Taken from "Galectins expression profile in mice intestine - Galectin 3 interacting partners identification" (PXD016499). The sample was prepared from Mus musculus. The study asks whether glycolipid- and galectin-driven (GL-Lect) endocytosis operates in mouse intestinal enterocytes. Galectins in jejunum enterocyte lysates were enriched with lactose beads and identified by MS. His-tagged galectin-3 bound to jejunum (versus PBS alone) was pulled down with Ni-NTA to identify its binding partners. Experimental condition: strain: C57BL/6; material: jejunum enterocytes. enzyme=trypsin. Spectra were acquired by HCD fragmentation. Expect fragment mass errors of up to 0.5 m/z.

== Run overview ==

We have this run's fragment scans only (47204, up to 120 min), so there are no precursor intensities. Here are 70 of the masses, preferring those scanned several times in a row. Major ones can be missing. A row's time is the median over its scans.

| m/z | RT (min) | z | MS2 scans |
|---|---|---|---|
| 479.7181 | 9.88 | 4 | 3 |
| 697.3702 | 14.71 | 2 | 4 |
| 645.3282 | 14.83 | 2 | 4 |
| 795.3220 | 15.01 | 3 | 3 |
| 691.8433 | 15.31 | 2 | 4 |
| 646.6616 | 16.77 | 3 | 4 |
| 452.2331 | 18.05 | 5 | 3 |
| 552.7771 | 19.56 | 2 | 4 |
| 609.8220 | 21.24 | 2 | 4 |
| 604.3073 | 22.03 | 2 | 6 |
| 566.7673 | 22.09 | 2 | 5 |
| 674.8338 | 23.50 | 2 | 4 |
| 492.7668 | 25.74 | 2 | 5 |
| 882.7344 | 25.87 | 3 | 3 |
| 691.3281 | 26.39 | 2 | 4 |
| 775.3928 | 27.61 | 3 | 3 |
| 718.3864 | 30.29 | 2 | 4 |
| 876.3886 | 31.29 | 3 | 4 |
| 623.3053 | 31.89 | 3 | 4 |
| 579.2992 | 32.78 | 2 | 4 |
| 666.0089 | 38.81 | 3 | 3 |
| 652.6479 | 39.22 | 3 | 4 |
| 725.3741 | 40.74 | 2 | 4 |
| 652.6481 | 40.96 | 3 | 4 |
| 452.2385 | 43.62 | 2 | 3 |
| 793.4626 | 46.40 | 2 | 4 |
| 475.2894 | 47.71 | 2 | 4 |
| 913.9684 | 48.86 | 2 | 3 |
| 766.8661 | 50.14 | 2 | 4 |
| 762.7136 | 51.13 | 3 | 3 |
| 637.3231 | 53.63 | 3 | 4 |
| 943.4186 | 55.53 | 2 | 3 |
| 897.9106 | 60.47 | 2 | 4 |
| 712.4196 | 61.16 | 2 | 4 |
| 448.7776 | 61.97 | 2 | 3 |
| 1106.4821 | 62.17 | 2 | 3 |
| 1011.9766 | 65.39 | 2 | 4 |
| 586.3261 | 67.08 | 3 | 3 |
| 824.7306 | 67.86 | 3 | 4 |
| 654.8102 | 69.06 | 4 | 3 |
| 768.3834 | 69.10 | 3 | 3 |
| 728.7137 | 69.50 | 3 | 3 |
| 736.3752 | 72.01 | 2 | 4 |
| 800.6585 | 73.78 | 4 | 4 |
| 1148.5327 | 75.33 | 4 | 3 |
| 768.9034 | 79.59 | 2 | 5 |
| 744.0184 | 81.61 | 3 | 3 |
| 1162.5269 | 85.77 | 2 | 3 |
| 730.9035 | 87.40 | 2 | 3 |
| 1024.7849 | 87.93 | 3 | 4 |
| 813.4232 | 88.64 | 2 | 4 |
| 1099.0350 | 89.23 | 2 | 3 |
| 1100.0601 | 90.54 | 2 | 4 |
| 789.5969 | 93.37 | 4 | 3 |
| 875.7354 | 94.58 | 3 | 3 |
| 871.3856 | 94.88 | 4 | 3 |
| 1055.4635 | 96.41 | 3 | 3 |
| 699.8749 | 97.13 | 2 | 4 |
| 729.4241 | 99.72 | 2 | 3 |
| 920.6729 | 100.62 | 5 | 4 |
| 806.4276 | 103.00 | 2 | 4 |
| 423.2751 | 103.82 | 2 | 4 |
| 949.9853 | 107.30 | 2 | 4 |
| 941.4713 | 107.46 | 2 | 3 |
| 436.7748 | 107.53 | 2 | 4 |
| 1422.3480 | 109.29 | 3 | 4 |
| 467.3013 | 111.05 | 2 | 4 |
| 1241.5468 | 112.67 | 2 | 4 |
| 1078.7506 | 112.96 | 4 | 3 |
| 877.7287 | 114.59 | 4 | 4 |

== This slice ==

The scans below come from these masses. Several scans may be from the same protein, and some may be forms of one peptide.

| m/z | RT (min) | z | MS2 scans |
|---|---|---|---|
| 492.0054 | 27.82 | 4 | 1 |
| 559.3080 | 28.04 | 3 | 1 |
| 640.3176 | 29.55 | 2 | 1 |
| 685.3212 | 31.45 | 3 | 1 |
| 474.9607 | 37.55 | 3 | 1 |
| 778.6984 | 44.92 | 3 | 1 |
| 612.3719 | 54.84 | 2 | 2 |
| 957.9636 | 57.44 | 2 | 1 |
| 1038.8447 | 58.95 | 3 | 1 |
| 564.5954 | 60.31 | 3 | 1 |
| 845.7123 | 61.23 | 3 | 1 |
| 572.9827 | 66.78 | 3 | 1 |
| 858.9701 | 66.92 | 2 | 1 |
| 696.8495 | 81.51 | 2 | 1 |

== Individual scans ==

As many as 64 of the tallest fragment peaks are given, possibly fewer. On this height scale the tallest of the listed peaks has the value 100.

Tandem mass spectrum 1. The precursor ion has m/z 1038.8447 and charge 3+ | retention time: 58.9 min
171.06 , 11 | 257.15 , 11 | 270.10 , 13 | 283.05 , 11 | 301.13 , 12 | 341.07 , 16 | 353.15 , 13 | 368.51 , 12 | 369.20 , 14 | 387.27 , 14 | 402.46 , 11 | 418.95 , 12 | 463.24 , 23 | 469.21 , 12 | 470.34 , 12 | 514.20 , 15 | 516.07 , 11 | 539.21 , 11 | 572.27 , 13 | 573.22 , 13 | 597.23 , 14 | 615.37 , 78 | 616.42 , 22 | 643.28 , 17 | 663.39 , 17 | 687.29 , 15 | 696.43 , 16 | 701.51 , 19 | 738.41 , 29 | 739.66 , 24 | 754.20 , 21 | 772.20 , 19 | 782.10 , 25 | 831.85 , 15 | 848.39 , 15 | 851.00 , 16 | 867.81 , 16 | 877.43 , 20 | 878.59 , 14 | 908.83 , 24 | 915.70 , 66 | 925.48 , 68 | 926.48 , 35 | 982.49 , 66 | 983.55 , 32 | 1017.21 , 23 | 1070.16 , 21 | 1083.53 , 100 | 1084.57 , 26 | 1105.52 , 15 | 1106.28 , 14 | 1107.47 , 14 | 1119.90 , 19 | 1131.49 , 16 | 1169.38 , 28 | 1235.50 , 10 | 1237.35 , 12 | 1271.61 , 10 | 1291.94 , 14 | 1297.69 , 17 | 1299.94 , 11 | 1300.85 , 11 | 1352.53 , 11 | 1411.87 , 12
Proposed peptide: GETVEFDVVEGEKGAEAANVTGPGGVPVQGSK (0.90)
Protein: Y-box-binding protein 1 (Ybx1, P62960)
Fragment ions: b3-H2O+ = 270.10 | b4-H2O+ = 369.20 | b4+ = 387.27 | y10++ = 463.24 | y6+ = 615.37 | y6+ 13C = 616.42 | b6+ = 663.39 | y7-H2O+ = 696.43 | y19++ = 848.39 | b8+ = 877.43 | b8+ 13C = 878.59 | y10+ = 925.48 | y10+ 13C = 926.48 | y11+ = 982.49 | y11+ 13C = 983.55 | y23++ = 1070.16 | y12+ = 1083.53 | y12+ 13C = 1084.57 | b10+ = 1105.52 | y24++ = 1119.90 | y25++ = 1169.38

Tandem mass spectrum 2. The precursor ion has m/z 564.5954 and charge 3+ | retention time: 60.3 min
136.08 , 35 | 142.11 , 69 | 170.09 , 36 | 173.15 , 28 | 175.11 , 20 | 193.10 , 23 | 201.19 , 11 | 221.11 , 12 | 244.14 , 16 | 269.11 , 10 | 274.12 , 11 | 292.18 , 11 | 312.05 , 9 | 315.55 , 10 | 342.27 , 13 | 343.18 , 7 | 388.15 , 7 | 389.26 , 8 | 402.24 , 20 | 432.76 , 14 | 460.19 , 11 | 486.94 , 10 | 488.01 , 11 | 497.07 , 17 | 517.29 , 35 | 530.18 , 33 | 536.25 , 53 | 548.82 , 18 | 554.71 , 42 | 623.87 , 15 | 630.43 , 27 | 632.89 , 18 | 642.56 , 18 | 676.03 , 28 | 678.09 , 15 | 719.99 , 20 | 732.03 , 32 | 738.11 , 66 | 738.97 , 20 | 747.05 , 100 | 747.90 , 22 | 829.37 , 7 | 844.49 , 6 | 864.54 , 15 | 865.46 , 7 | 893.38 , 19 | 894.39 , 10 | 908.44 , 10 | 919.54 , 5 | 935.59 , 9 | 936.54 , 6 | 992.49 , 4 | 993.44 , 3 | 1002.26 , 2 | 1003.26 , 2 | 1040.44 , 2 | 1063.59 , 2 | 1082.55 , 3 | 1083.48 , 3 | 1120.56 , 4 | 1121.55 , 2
Proposed peptide: not identified

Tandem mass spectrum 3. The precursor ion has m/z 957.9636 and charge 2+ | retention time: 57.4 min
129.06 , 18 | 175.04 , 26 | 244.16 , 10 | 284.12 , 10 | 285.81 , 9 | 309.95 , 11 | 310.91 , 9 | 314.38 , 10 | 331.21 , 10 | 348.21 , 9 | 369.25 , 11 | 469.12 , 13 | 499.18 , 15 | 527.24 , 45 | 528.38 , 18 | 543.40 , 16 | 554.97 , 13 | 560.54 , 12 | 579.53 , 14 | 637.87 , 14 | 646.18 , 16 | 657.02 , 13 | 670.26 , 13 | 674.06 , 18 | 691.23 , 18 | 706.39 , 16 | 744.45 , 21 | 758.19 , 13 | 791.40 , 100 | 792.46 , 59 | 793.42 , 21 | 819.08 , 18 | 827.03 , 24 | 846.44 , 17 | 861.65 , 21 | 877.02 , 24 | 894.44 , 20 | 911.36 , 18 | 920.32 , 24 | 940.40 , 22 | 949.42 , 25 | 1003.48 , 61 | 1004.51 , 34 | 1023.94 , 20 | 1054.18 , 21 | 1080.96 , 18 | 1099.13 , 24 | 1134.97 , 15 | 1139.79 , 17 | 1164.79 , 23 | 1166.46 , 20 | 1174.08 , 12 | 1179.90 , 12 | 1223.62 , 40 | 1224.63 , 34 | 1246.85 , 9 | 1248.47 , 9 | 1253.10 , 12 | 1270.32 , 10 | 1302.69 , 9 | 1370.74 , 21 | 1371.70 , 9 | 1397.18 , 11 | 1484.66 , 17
Proposed peptide: FGGPANFGYPDPDYLKR via the M+1 peak (0.99)
Protein: E3 ubiquitin-protein ligase DTX3L (Dtx3l, Q3UIR3)
Fragment ions: y1+ = 175.04 | b3-H2O+ = 244.16 | a4+ = 331.21 | b6-NH3+ = 527.24 | b6-NH3+ 13C = 528.38 | b7+ = 691.23 | y6+ = 791.40 | y6+ 13C = 792.46 | y14++ = 827.03 | b9-NH3+ = 894.44 | b9+ = 911.36 | y8+ = 1003.48 | y8+ 13C = 1004.51 | y9+ = 1166.46 | y10+ = 1223.62 | y10+ 13C = 1224.63 | y11+ = 1370.74 | y11+ 13C = 1371.70 | y12+ = 1484.66

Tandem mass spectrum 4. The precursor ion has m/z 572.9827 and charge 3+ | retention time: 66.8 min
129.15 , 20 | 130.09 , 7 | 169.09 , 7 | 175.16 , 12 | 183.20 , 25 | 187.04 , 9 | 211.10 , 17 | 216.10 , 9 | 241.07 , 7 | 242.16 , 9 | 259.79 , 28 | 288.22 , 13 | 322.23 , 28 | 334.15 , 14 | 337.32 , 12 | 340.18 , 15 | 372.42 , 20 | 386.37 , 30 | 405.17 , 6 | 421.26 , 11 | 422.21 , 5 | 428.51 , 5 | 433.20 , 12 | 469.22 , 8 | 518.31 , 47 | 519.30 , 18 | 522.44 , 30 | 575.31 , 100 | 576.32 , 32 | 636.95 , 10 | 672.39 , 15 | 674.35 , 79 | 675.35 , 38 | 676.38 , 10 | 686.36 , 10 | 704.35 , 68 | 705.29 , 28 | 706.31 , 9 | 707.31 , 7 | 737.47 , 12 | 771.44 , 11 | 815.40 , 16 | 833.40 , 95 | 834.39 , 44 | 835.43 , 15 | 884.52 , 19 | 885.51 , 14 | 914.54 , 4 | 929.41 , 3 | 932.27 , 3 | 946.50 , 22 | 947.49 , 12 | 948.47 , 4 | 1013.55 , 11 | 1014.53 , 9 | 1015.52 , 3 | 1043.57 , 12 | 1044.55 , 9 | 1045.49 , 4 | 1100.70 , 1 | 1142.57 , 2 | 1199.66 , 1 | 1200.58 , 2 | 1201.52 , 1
Proposed peptide: LKAFDVPIEEGPVFR (0.99)
Protein: Glyoxalase domain-containing protein 5 (Glod5, Q9D8I3)
Fragment ions: y1+ = 175.16 | y3++ = 211.10 | b2+ = 242.16 | y4++ = 259.79 | b5++ or y5++ = 288.22 | y2+ = 322.23 | b7++ = 386.37 | y3+ = 421.26 | y4+ = 518.31 | y4+ 13C = 519.30 | y9++ = 522.44 | y5+ or b5+ = 575.31 | b6+ = 674.35 | b6+ 13C = 675.35 | y6-H2O+ = 686.36 | y6+ = 704.35 | y6+ 13C = 705.29 | b7+ = 771.44 | y7-H2O+ = 815.40 | y7+ = 833.40 | y7+ 13C = 834.39 | b8+ = 884.52 | b8+ 13C = 885.51 | y8-NH3+ = 929.41 | y8+ = 946.50 | y8+ 13C = 947.49 | b9+ = 1013.55 | b9+ 13C = 1014.53 | y9+ = 1043.57 | y9+ 13C = 1044.55 | b11+ = 1199.66

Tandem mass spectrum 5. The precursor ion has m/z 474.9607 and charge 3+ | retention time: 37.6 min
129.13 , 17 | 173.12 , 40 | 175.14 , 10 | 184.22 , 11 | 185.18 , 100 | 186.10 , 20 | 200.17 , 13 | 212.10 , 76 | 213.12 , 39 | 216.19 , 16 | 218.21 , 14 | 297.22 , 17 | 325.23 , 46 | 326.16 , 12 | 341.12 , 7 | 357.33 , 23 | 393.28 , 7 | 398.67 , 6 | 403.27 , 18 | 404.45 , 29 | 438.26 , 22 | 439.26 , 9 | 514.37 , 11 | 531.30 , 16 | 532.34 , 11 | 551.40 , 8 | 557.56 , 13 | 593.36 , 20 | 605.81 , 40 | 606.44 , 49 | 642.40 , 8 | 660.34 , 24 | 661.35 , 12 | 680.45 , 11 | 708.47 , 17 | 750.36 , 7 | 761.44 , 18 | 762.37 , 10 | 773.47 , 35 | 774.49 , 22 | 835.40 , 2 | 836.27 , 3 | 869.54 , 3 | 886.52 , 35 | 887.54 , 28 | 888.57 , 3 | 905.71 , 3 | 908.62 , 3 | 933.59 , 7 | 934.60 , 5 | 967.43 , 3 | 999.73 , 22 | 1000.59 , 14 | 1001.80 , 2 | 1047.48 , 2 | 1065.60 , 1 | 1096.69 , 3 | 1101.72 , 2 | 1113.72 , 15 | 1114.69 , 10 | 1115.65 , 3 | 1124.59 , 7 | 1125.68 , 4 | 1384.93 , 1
Proposed peptide: IVPNILLEQGKAK (0.99)
Protein: Citrate synthase, mitochondrial (Cs, Q9CZU6)
Fragment ions: y1-H2O+ = 129.13 | a2+ = 185.18 | y2-H2O+ = 200.17 | y2+ = 218.21 | y4+ = 403.27 | y11+++ = 404.45 | b8-H2O++ or b8-NH3++ = 438.26 | y5-NH3+ = 514.37 | y5+ = 531.30 | y10++ = 557.56 | y11++ = 605.81 | y6+ = 660.34 | y6+ 13C = 661.35 | y7+ = 773.47 | y7+ 13C = 774.49 | y8-NH3+ = 869.54 | y8+ = 886.52 | y9+ = 999.73 | y9+ 13C = 1000.59 | y10-NH3+ = 1096.69 | y10+ = 1113.72 | y10+ 13C = 1114.69

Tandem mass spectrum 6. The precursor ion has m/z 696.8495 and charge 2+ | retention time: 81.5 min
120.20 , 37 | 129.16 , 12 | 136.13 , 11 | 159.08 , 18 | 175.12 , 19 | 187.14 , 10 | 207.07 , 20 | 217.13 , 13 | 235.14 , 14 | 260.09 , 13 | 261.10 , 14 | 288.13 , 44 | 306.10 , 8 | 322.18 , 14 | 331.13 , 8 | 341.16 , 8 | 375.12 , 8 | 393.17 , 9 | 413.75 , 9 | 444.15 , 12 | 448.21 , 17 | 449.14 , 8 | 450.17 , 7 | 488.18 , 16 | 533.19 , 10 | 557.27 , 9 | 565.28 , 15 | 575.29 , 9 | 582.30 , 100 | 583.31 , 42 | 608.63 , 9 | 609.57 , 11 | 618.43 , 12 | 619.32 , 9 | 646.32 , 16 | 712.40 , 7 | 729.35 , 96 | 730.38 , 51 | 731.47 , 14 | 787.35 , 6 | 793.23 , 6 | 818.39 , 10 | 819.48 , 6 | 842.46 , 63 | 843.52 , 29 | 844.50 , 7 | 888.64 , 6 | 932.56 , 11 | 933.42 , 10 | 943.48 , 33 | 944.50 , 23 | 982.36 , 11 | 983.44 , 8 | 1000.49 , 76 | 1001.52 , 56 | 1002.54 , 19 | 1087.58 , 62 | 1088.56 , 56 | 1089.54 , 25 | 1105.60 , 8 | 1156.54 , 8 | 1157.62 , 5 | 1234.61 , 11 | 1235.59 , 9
Proposed peptide: ASFSGTLFPYFR (0.99)
Protein: Butyrophilin-like 6 (Btnl6, A2CG22)
Fragment ions: imm. F = 120.20 | imm. Y = 136.13 | b2+ = 159.08 | y1+ = 175.12 | b3-H2O+ = 288.13 | b3+ = 306.10 | y2+ = 322.18 | b4-H2O+ = 375.12 | b4+ = 393.17 | b5+ = 450.17 | b6-H2O+ = 533.19 | y4-NH3+ = 565.28 | y4+ = 582.30 | y4+ 13C = 583.31 | b7-H2O+ = 646.32 | y5-NH3+ = 712.40 | y5+ = 729.35 | y5+ 13C = 730.38 | y6+ = 842.46 | y6+ 13C = 843.52 | y7+ = 943.48 | y7+ 13C = 944.50 | y8+ = 1000.49 | y8+ 13C = 1001.52 | y9+ = 1087.58 | y10+ = 1234.61 | y10+ 13C = 1235.59

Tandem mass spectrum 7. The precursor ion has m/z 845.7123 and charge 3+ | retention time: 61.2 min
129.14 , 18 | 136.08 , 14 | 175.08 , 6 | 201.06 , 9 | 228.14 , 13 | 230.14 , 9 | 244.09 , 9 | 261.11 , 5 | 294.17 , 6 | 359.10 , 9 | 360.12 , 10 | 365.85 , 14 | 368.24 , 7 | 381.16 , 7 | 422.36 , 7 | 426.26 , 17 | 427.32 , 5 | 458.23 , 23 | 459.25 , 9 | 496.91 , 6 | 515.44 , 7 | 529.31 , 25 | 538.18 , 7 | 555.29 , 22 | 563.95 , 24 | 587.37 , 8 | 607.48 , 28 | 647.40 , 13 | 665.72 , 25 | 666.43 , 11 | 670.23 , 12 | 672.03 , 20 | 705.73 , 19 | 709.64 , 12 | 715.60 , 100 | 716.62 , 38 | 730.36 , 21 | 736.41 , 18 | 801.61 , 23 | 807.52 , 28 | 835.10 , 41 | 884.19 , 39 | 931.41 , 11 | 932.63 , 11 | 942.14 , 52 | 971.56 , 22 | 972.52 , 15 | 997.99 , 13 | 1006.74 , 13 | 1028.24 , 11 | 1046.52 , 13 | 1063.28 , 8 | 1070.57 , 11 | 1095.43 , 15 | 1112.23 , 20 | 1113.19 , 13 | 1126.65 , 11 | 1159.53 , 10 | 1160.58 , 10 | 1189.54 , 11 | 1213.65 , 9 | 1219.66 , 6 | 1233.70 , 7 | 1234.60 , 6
Proposed peptide: unassigned

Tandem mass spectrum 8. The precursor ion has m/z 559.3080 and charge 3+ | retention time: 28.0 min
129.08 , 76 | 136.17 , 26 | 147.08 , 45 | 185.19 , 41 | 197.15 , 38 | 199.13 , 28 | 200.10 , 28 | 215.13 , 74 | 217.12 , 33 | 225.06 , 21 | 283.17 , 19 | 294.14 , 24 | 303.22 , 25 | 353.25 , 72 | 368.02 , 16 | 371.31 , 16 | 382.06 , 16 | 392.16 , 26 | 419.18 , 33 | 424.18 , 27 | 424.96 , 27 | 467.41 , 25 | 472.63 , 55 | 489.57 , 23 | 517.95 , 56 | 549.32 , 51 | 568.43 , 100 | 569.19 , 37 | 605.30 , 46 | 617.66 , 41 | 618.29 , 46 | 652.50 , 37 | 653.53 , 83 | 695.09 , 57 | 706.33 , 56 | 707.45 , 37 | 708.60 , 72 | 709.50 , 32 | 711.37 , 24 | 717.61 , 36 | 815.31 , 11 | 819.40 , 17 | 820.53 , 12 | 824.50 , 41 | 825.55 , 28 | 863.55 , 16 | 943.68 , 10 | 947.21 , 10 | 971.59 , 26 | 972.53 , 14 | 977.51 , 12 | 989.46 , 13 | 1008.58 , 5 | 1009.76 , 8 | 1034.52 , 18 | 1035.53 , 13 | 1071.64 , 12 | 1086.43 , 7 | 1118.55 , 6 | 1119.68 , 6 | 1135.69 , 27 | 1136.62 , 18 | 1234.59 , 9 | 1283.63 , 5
Proposed peptide: EIQAVTGNSQVFVRK (0.99)
Protein: Retinol dehydrogenase 11 (Rdh11, Q9QYF1)
Fragment ions: y1-H2O+ = 129.08 | y1+ = 147.08 | a2+ = 215.13 | b2-H2O+ = 225.06 | y2+ = 303.22 | b3-H2O+ = 353.25 | b3+ = 371.31 | b4-H2O+ = 424.18 | y8++ = 489.57 | y9++ = 517.95 | y4+ = 549.32 | y10++ = 568.43 | y11++ = 618.29 | y12++ = 653.53 | y13++ = 717.61 | y7+ = 863.55 | y8+ = 977.51 | y9+ = 1034.52 | y9+ 13C = 1035.53 | y10-NH3+ = 1118.55 | y10+ = 1135.69 | y10+ 13C = 1136.62 | y11+ = 1234.59

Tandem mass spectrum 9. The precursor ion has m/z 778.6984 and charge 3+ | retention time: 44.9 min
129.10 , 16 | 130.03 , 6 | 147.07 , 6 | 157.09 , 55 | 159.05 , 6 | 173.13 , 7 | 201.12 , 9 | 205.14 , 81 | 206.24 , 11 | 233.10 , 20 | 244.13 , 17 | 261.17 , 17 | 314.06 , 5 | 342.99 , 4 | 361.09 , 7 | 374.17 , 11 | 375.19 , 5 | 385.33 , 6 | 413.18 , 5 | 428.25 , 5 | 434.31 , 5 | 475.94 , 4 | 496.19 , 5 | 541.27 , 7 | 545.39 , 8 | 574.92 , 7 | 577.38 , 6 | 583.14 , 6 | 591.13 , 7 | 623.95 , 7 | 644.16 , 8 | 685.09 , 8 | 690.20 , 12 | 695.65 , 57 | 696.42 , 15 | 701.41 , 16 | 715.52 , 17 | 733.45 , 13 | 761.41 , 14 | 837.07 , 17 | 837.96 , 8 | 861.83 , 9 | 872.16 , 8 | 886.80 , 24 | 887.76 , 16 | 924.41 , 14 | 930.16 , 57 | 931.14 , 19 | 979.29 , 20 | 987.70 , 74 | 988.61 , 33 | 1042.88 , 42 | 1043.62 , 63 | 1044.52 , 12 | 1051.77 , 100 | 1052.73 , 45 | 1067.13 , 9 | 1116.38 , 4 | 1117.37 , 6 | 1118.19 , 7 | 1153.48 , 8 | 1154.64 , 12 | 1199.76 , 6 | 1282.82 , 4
Proposed peptide: TMQDSVEDFKTKYEEEINK (0.99)
Fragment ions: y1-H2O+ = 129.10 | y1+ = 147.07 | a2+ = 205.14 | b2+ = 233.10 | y2-NH3+ = 244.13 | y2+ = 261.17 | b3+ = 361.09 | y3+ = 374.17 | y9++ = 577.38 | y17+++ = 701.41 | y6+ = 761.41 | y13++ = 837.07 | y14++ = 886.80 | y7+ = 924.41 | y15++ = 930.16 | y16++ = 987.70 | y17++ = 1051.77 | y9+ = 1153.48

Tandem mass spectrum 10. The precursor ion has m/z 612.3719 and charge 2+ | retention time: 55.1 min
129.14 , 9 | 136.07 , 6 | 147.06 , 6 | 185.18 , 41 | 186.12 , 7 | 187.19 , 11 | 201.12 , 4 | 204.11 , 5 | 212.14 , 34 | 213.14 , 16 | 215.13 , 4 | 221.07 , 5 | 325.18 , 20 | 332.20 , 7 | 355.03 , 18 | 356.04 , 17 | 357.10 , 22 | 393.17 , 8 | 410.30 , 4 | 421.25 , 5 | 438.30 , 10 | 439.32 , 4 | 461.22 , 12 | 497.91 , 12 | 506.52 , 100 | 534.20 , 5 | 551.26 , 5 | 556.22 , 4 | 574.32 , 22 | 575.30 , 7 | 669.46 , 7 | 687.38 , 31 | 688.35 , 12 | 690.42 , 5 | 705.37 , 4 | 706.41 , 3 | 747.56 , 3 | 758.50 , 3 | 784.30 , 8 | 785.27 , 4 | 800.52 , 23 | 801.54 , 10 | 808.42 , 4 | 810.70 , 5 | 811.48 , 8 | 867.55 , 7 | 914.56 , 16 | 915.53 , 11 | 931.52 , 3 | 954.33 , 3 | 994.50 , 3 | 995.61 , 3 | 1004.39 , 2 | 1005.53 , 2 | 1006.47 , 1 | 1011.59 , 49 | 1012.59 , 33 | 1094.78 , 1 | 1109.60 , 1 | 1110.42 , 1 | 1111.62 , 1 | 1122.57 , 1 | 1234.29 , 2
Compared with scan 5, the neutral mass is about 199.13 Da lighter. Shifted by that mass: that scan's y4+ to 204.11 (y2+ here), y5+ to 332.20 (y3+ here), y6+ to 461.22 (y4+ here), y7+ to 574.32 (y5+ here), y8+ to 687.38 (y6+ here).
Proposed peptide: IVPNILLEQGK (0.99)
Protein: Citrate synthase, mitochondrial (Cs, Q9CZU6)
Fragment ions: y1-H2O+ = 129.14 | y1+ = 147.06 | a2+ = 185.18 | y2-NH3+ = 187.19 | y2+ = 204.11 | b2+ = 213.14 | y3+ = 332.20 | y4+ = 461.22 | y9++ = 506.52 | y5-H2O+ = 556.22 | y5+ = 574.32 | y5+ 13C = 575.30 | y6-H2O+ = 669.46 | y6+ = 687.38 | y6+ 13C = 688.35 | y7+ = 800.52 | y7+ 13C = 801.54 | y8+ = 914.56 | y8+ 13C = 915.53 | y9-NH3+ = 994.50 | y9+ = 1011.59 | y9+ 13C = 1012.59

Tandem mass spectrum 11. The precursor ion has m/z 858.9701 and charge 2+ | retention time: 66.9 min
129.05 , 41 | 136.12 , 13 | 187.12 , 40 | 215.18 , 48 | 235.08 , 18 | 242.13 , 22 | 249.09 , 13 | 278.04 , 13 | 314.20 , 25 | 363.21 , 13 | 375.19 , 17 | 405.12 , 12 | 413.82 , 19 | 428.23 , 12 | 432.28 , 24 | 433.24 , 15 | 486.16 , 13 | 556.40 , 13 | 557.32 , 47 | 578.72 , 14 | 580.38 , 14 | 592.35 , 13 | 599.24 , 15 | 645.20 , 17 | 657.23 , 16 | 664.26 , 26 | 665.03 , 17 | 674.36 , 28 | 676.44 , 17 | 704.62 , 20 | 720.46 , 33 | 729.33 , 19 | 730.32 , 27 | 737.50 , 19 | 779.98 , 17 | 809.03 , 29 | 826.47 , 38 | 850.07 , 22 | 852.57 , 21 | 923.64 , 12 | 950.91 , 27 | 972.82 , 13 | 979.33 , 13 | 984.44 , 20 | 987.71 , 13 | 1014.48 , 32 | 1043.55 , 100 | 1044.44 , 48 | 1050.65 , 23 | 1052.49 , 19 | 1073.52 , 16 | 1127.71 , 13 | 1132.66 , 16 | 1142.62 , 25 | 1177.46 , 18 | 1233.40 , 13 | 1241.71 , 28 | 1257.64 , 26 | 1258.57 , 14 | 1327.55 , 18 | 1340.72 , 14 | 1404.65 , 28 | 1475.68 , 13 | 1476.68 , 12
The same neutral mass as scan 4, at another charge and at about the same time. The peaks in common include scan 4's b2+, b6+ and y9+.
Proposed peptide: LKAFDVPIEEGPVFR (0.90)
Protein: Glyoxalase domain-containing protein 5 (Glod5, Q9D8I3)
Fragment ions: b2+ = 242.13 | a4+ = 432.28 | b5-H2O+ or y5-H2O+ = 557.32 | b6+ = 674.36 | precursor-H2O++ = 850.07 | y9+ = 1043.55 | y9+ 13C = 1044.44 | y10+ or b10+ = 1142.62 | y11+ = 1257.64 | y11+ 13C = 1258.57 | y12+ = 1404.65 | y13+ = 1475.68 | y13+ 13C = 1476.68

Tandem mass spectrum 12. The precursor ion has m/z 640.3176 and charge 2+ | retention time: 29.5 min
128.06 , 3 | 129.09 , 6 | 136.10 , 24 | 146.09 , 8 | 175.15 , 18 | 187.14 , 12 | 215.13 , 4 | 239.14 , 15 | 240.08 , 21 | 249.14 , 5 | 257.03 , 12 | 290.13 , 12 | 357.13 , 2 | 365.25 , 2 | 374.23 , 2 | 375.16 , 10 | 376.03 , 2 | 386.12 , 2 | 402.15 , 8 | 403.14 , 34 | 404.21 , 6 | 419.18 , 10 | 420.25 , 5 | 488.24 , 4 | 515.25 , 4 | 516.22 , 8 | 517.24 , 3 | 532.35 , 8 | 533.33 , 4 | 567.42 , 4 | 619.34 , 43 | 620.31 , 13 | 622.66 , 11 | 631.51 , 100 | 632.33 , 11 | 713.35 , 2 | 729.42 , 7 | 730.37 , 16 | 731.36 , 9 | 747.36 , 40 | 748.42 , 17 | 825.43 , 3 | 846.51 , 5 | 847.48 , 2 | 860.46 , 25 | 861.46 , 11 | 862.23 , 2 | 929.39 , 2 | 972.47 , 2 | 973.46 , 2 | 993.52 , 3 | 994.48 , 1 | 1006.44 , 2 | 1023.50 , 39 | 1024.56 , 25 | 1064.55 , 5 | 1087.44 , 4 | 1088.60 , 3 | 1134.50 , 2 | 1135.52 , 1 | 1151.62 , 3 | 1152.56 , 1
Proposed peptide: QQYLQSIEDR (0.99)
Protein: Succinate dehydrogenase [ubiquinone] iron-sulfur subunit, mitochondrial (Sdhb, Q9CQA3)
Fragment ions: imm. Y = 136.10 | y1+ = 175.15 | b2-H2O+ = 239.14 | b2-NH3+ = 240.08 | b2+ = 257.03 | y2+ = 290.13 | y6++ = 374.23 | b3-NH3+ = 403.14 | b3-NH3+ 13C = 404.21 | y3+ = 419.18 | b4-NH3+ = 516.22 | b4-NH3+ 13C = 517.24 | y4+ = 532.35 | y5+ = 619.34 | y5+ 13C = 620.31 | precursor-H2O++ = 631.51 | y6-H2O+ = 729.42 | b6-H2O+ or y6-NH3+ = 730.37 | y6+ = 747.36 | b6+ = 748.42 | y7+ = 860.46 | b7+ = 861.46 | b8-H2O+ = 972.47 | y8-NH3+ = 1006.44 | y8+ = 1023.50 | y8+ 13C = 1024.56 | b9-H2O+ = 1087.44 | y9-NH3+ = 1134.50 | y9-NH3+ 13C = 1135.52 | y9+ = 1151.62 | y9+ 13C = 1152.56

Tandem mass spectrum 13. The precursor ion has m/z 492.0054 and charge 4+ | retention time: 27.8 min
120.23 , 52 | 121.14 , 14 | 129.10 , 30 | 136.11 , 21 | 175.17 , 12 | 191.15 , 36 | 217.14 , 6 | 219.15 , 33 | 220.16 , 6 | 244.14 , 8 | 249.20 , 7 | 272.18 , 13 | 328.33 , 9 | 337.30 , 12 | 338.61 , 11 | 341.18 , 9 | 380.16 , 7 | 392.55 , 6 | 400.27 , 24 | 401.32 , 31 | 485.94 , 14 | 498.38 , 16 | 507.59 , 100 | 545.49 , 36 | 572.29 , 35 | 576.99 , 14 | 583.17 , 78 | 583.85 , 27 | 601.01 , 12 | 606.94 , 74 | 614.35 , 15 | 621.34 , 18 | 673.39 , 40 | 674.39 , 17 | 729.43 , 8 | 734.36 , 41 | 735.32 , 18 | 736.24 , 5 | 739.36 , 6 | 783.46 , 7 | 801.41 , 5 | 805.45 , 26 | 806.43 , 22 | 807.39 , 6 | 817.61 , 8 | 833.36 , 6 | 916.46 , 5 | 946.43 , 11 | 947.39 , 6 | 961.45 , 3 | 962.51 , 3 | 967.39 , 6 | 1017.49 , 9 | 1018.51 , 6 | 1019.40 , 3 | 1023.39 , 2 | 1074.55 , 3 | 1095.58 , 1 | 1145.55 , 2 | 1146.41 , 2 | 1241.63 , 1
Proposed peptide: FAIYRWDPDKTGDKPR (0.99)
Protein: Succinate dehydrogenase [ubiquinone] iron-sulfur subunit, mitochondrial (Sdhb, Q9CQA3)
Fragment ions: imm. F = 120.23 | imm. Y = 136.11 | y1+ = 175.17 | a2+ = 191.15 | b2+ = 219.15 | y2+ = 272.18 | y6++ = 337.30 | y9+++ = 338.61 | y3+ = 400.27 | y7++ = 401.32 | y9-H2O++ or y4-NH3+ = 498.38 | y9++ = 507.59 | y13+++ = 545.49 | y5+ = 572.29 | b9++ or y14+++ = 583.17 | y15+++ = 606.94 | y6+ = 673.39 | y6+ 13C = 674.39 | y7+ = 801.41 | y13++ = 817.61 | y8+ = 916.46

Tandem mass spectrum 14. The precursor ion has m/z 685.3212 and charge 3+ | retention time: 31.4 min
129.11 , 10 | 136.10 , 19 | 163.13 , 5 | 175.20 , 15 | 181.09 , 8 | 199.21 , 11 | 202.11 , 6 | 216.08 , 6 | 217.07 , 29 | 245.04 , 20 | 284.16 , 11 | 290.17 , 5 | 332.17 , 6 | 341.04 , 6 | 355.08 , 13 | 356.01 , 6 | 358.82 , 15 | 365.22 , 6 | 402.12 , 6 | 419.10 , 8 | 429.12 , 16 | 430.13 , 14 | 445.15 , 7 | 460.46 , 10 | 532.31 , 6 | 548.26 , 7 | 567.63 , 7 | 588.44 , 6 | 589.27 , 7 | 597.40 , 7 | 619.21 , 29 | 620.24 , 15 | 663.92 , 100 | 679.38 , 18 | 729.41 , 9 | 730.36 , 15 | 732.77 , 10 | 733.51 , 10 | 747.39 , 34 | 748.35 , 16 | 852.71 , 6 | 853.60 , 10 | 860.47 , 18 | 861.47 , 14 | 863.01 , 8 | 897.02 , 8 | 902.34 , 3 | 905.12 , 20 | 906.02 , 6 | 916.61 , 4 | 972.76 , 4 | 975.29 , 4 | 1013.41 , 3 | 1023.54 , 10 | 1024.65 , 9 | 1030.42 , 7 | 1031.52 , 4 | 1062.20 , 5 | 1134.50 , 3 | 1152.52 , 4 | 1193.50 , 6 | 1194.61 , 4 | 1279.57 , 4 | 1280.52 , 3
Proposed peptide: DESQEGKQQYLQSIEDR via the M+1 peak (0.99)
Protein: Succinate dehydrogenase [ubiquinone] iron-sulfur subunit, mitochondrial (Sdhb, Q9CQA3)
Fragment ions: imm. Y = 136.10 | y1+ = 175.20 | a2+ = 217.07 | b2+ = 245.04 | y2+ = 290.17 | b3+ = 332.17 | y3-NH3+ = 402.12 | y3+ = 419.10 | y4+ = 532.31 | b10-H2O++ = 588.44 | b5+ = 589.27 | b10++ = 597.40 | y5+ = 619.21 | y5+ 13C = 620.24 | precursor-H2O+++ = 679.38 | y6-H2O+ = 729.41 | y6-NH3+ = 730.36 | y12++ = 732.77 | y6+ = 747.39 | y6+ 13C = 748.35 | y7+ = 860.47 | b8+ = 902.34 | y15++ = 905.12 | b9-NH3+ = 1013.41 | y8+ = 1023.54 | b9+ = 1030.42 | b9+ 13C = 1031.52 | b10+ = 1193.50 | b10+ 13C = 1194.61 | y10+ = 1279.57 | y10+ 13C = 1280.52

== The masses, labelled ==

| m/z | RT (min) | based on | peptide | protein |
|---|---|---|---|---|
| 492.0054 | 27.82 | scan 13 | FAIYRWDPDKTGDKPR | Sdhb |
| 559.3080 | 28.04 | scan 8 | EIQAVTGNSQVFVRK | Rdh11 |
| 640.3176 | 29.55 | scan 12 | QQYLQSIEDR | Sdhb |
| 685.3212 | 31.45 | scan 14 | DESQEGKQQYLQSIEDR via the M+1 peak | Sdhb |
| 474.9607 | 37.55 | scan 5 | IVPNILLEQGKAK | Cs |
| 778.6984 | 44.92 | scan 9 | TMQDSVEDFKTKYEEEINK | - |
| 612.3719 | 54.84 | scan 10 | IVPNILLEQGK | Cs |
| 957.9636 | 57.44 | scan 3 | FGGPANFGYPDPDYLKR via the M+1 peak | Dtx3l |
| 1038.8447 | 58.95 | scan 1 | GETVEFDVVEGEKGAEAANVTGPGGVPVQGSK | Ybx1 |
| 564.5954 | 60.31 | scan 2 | unlabelled | - |
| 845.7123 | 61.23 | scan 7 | unlabelled | - |
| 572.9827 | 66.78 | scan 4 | LKAFDVPIEEGPVFR | Glod5 |
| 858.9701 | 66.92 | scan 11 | LKAFDVPIEEGPVFR | Glod5 |
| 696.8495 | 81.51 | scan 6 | ASFSGTLFPYFR | Btnl6 |

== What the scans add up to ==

- Scans 5 and 10: 2 peptides of Citrate synthase, mitochondrial (Cs, Q9CZU6). These scans cover residues 383-395 of its 464 residues.
- Scans 12, 13 and 14: 3 peptides of Succinate dehydrogenase [ubiquinone] iron-sulfur subunit, mitochondrial (Sdhb, Q9CQA3). These scans cover residues 44-59 and 163-179 of its 282 residues.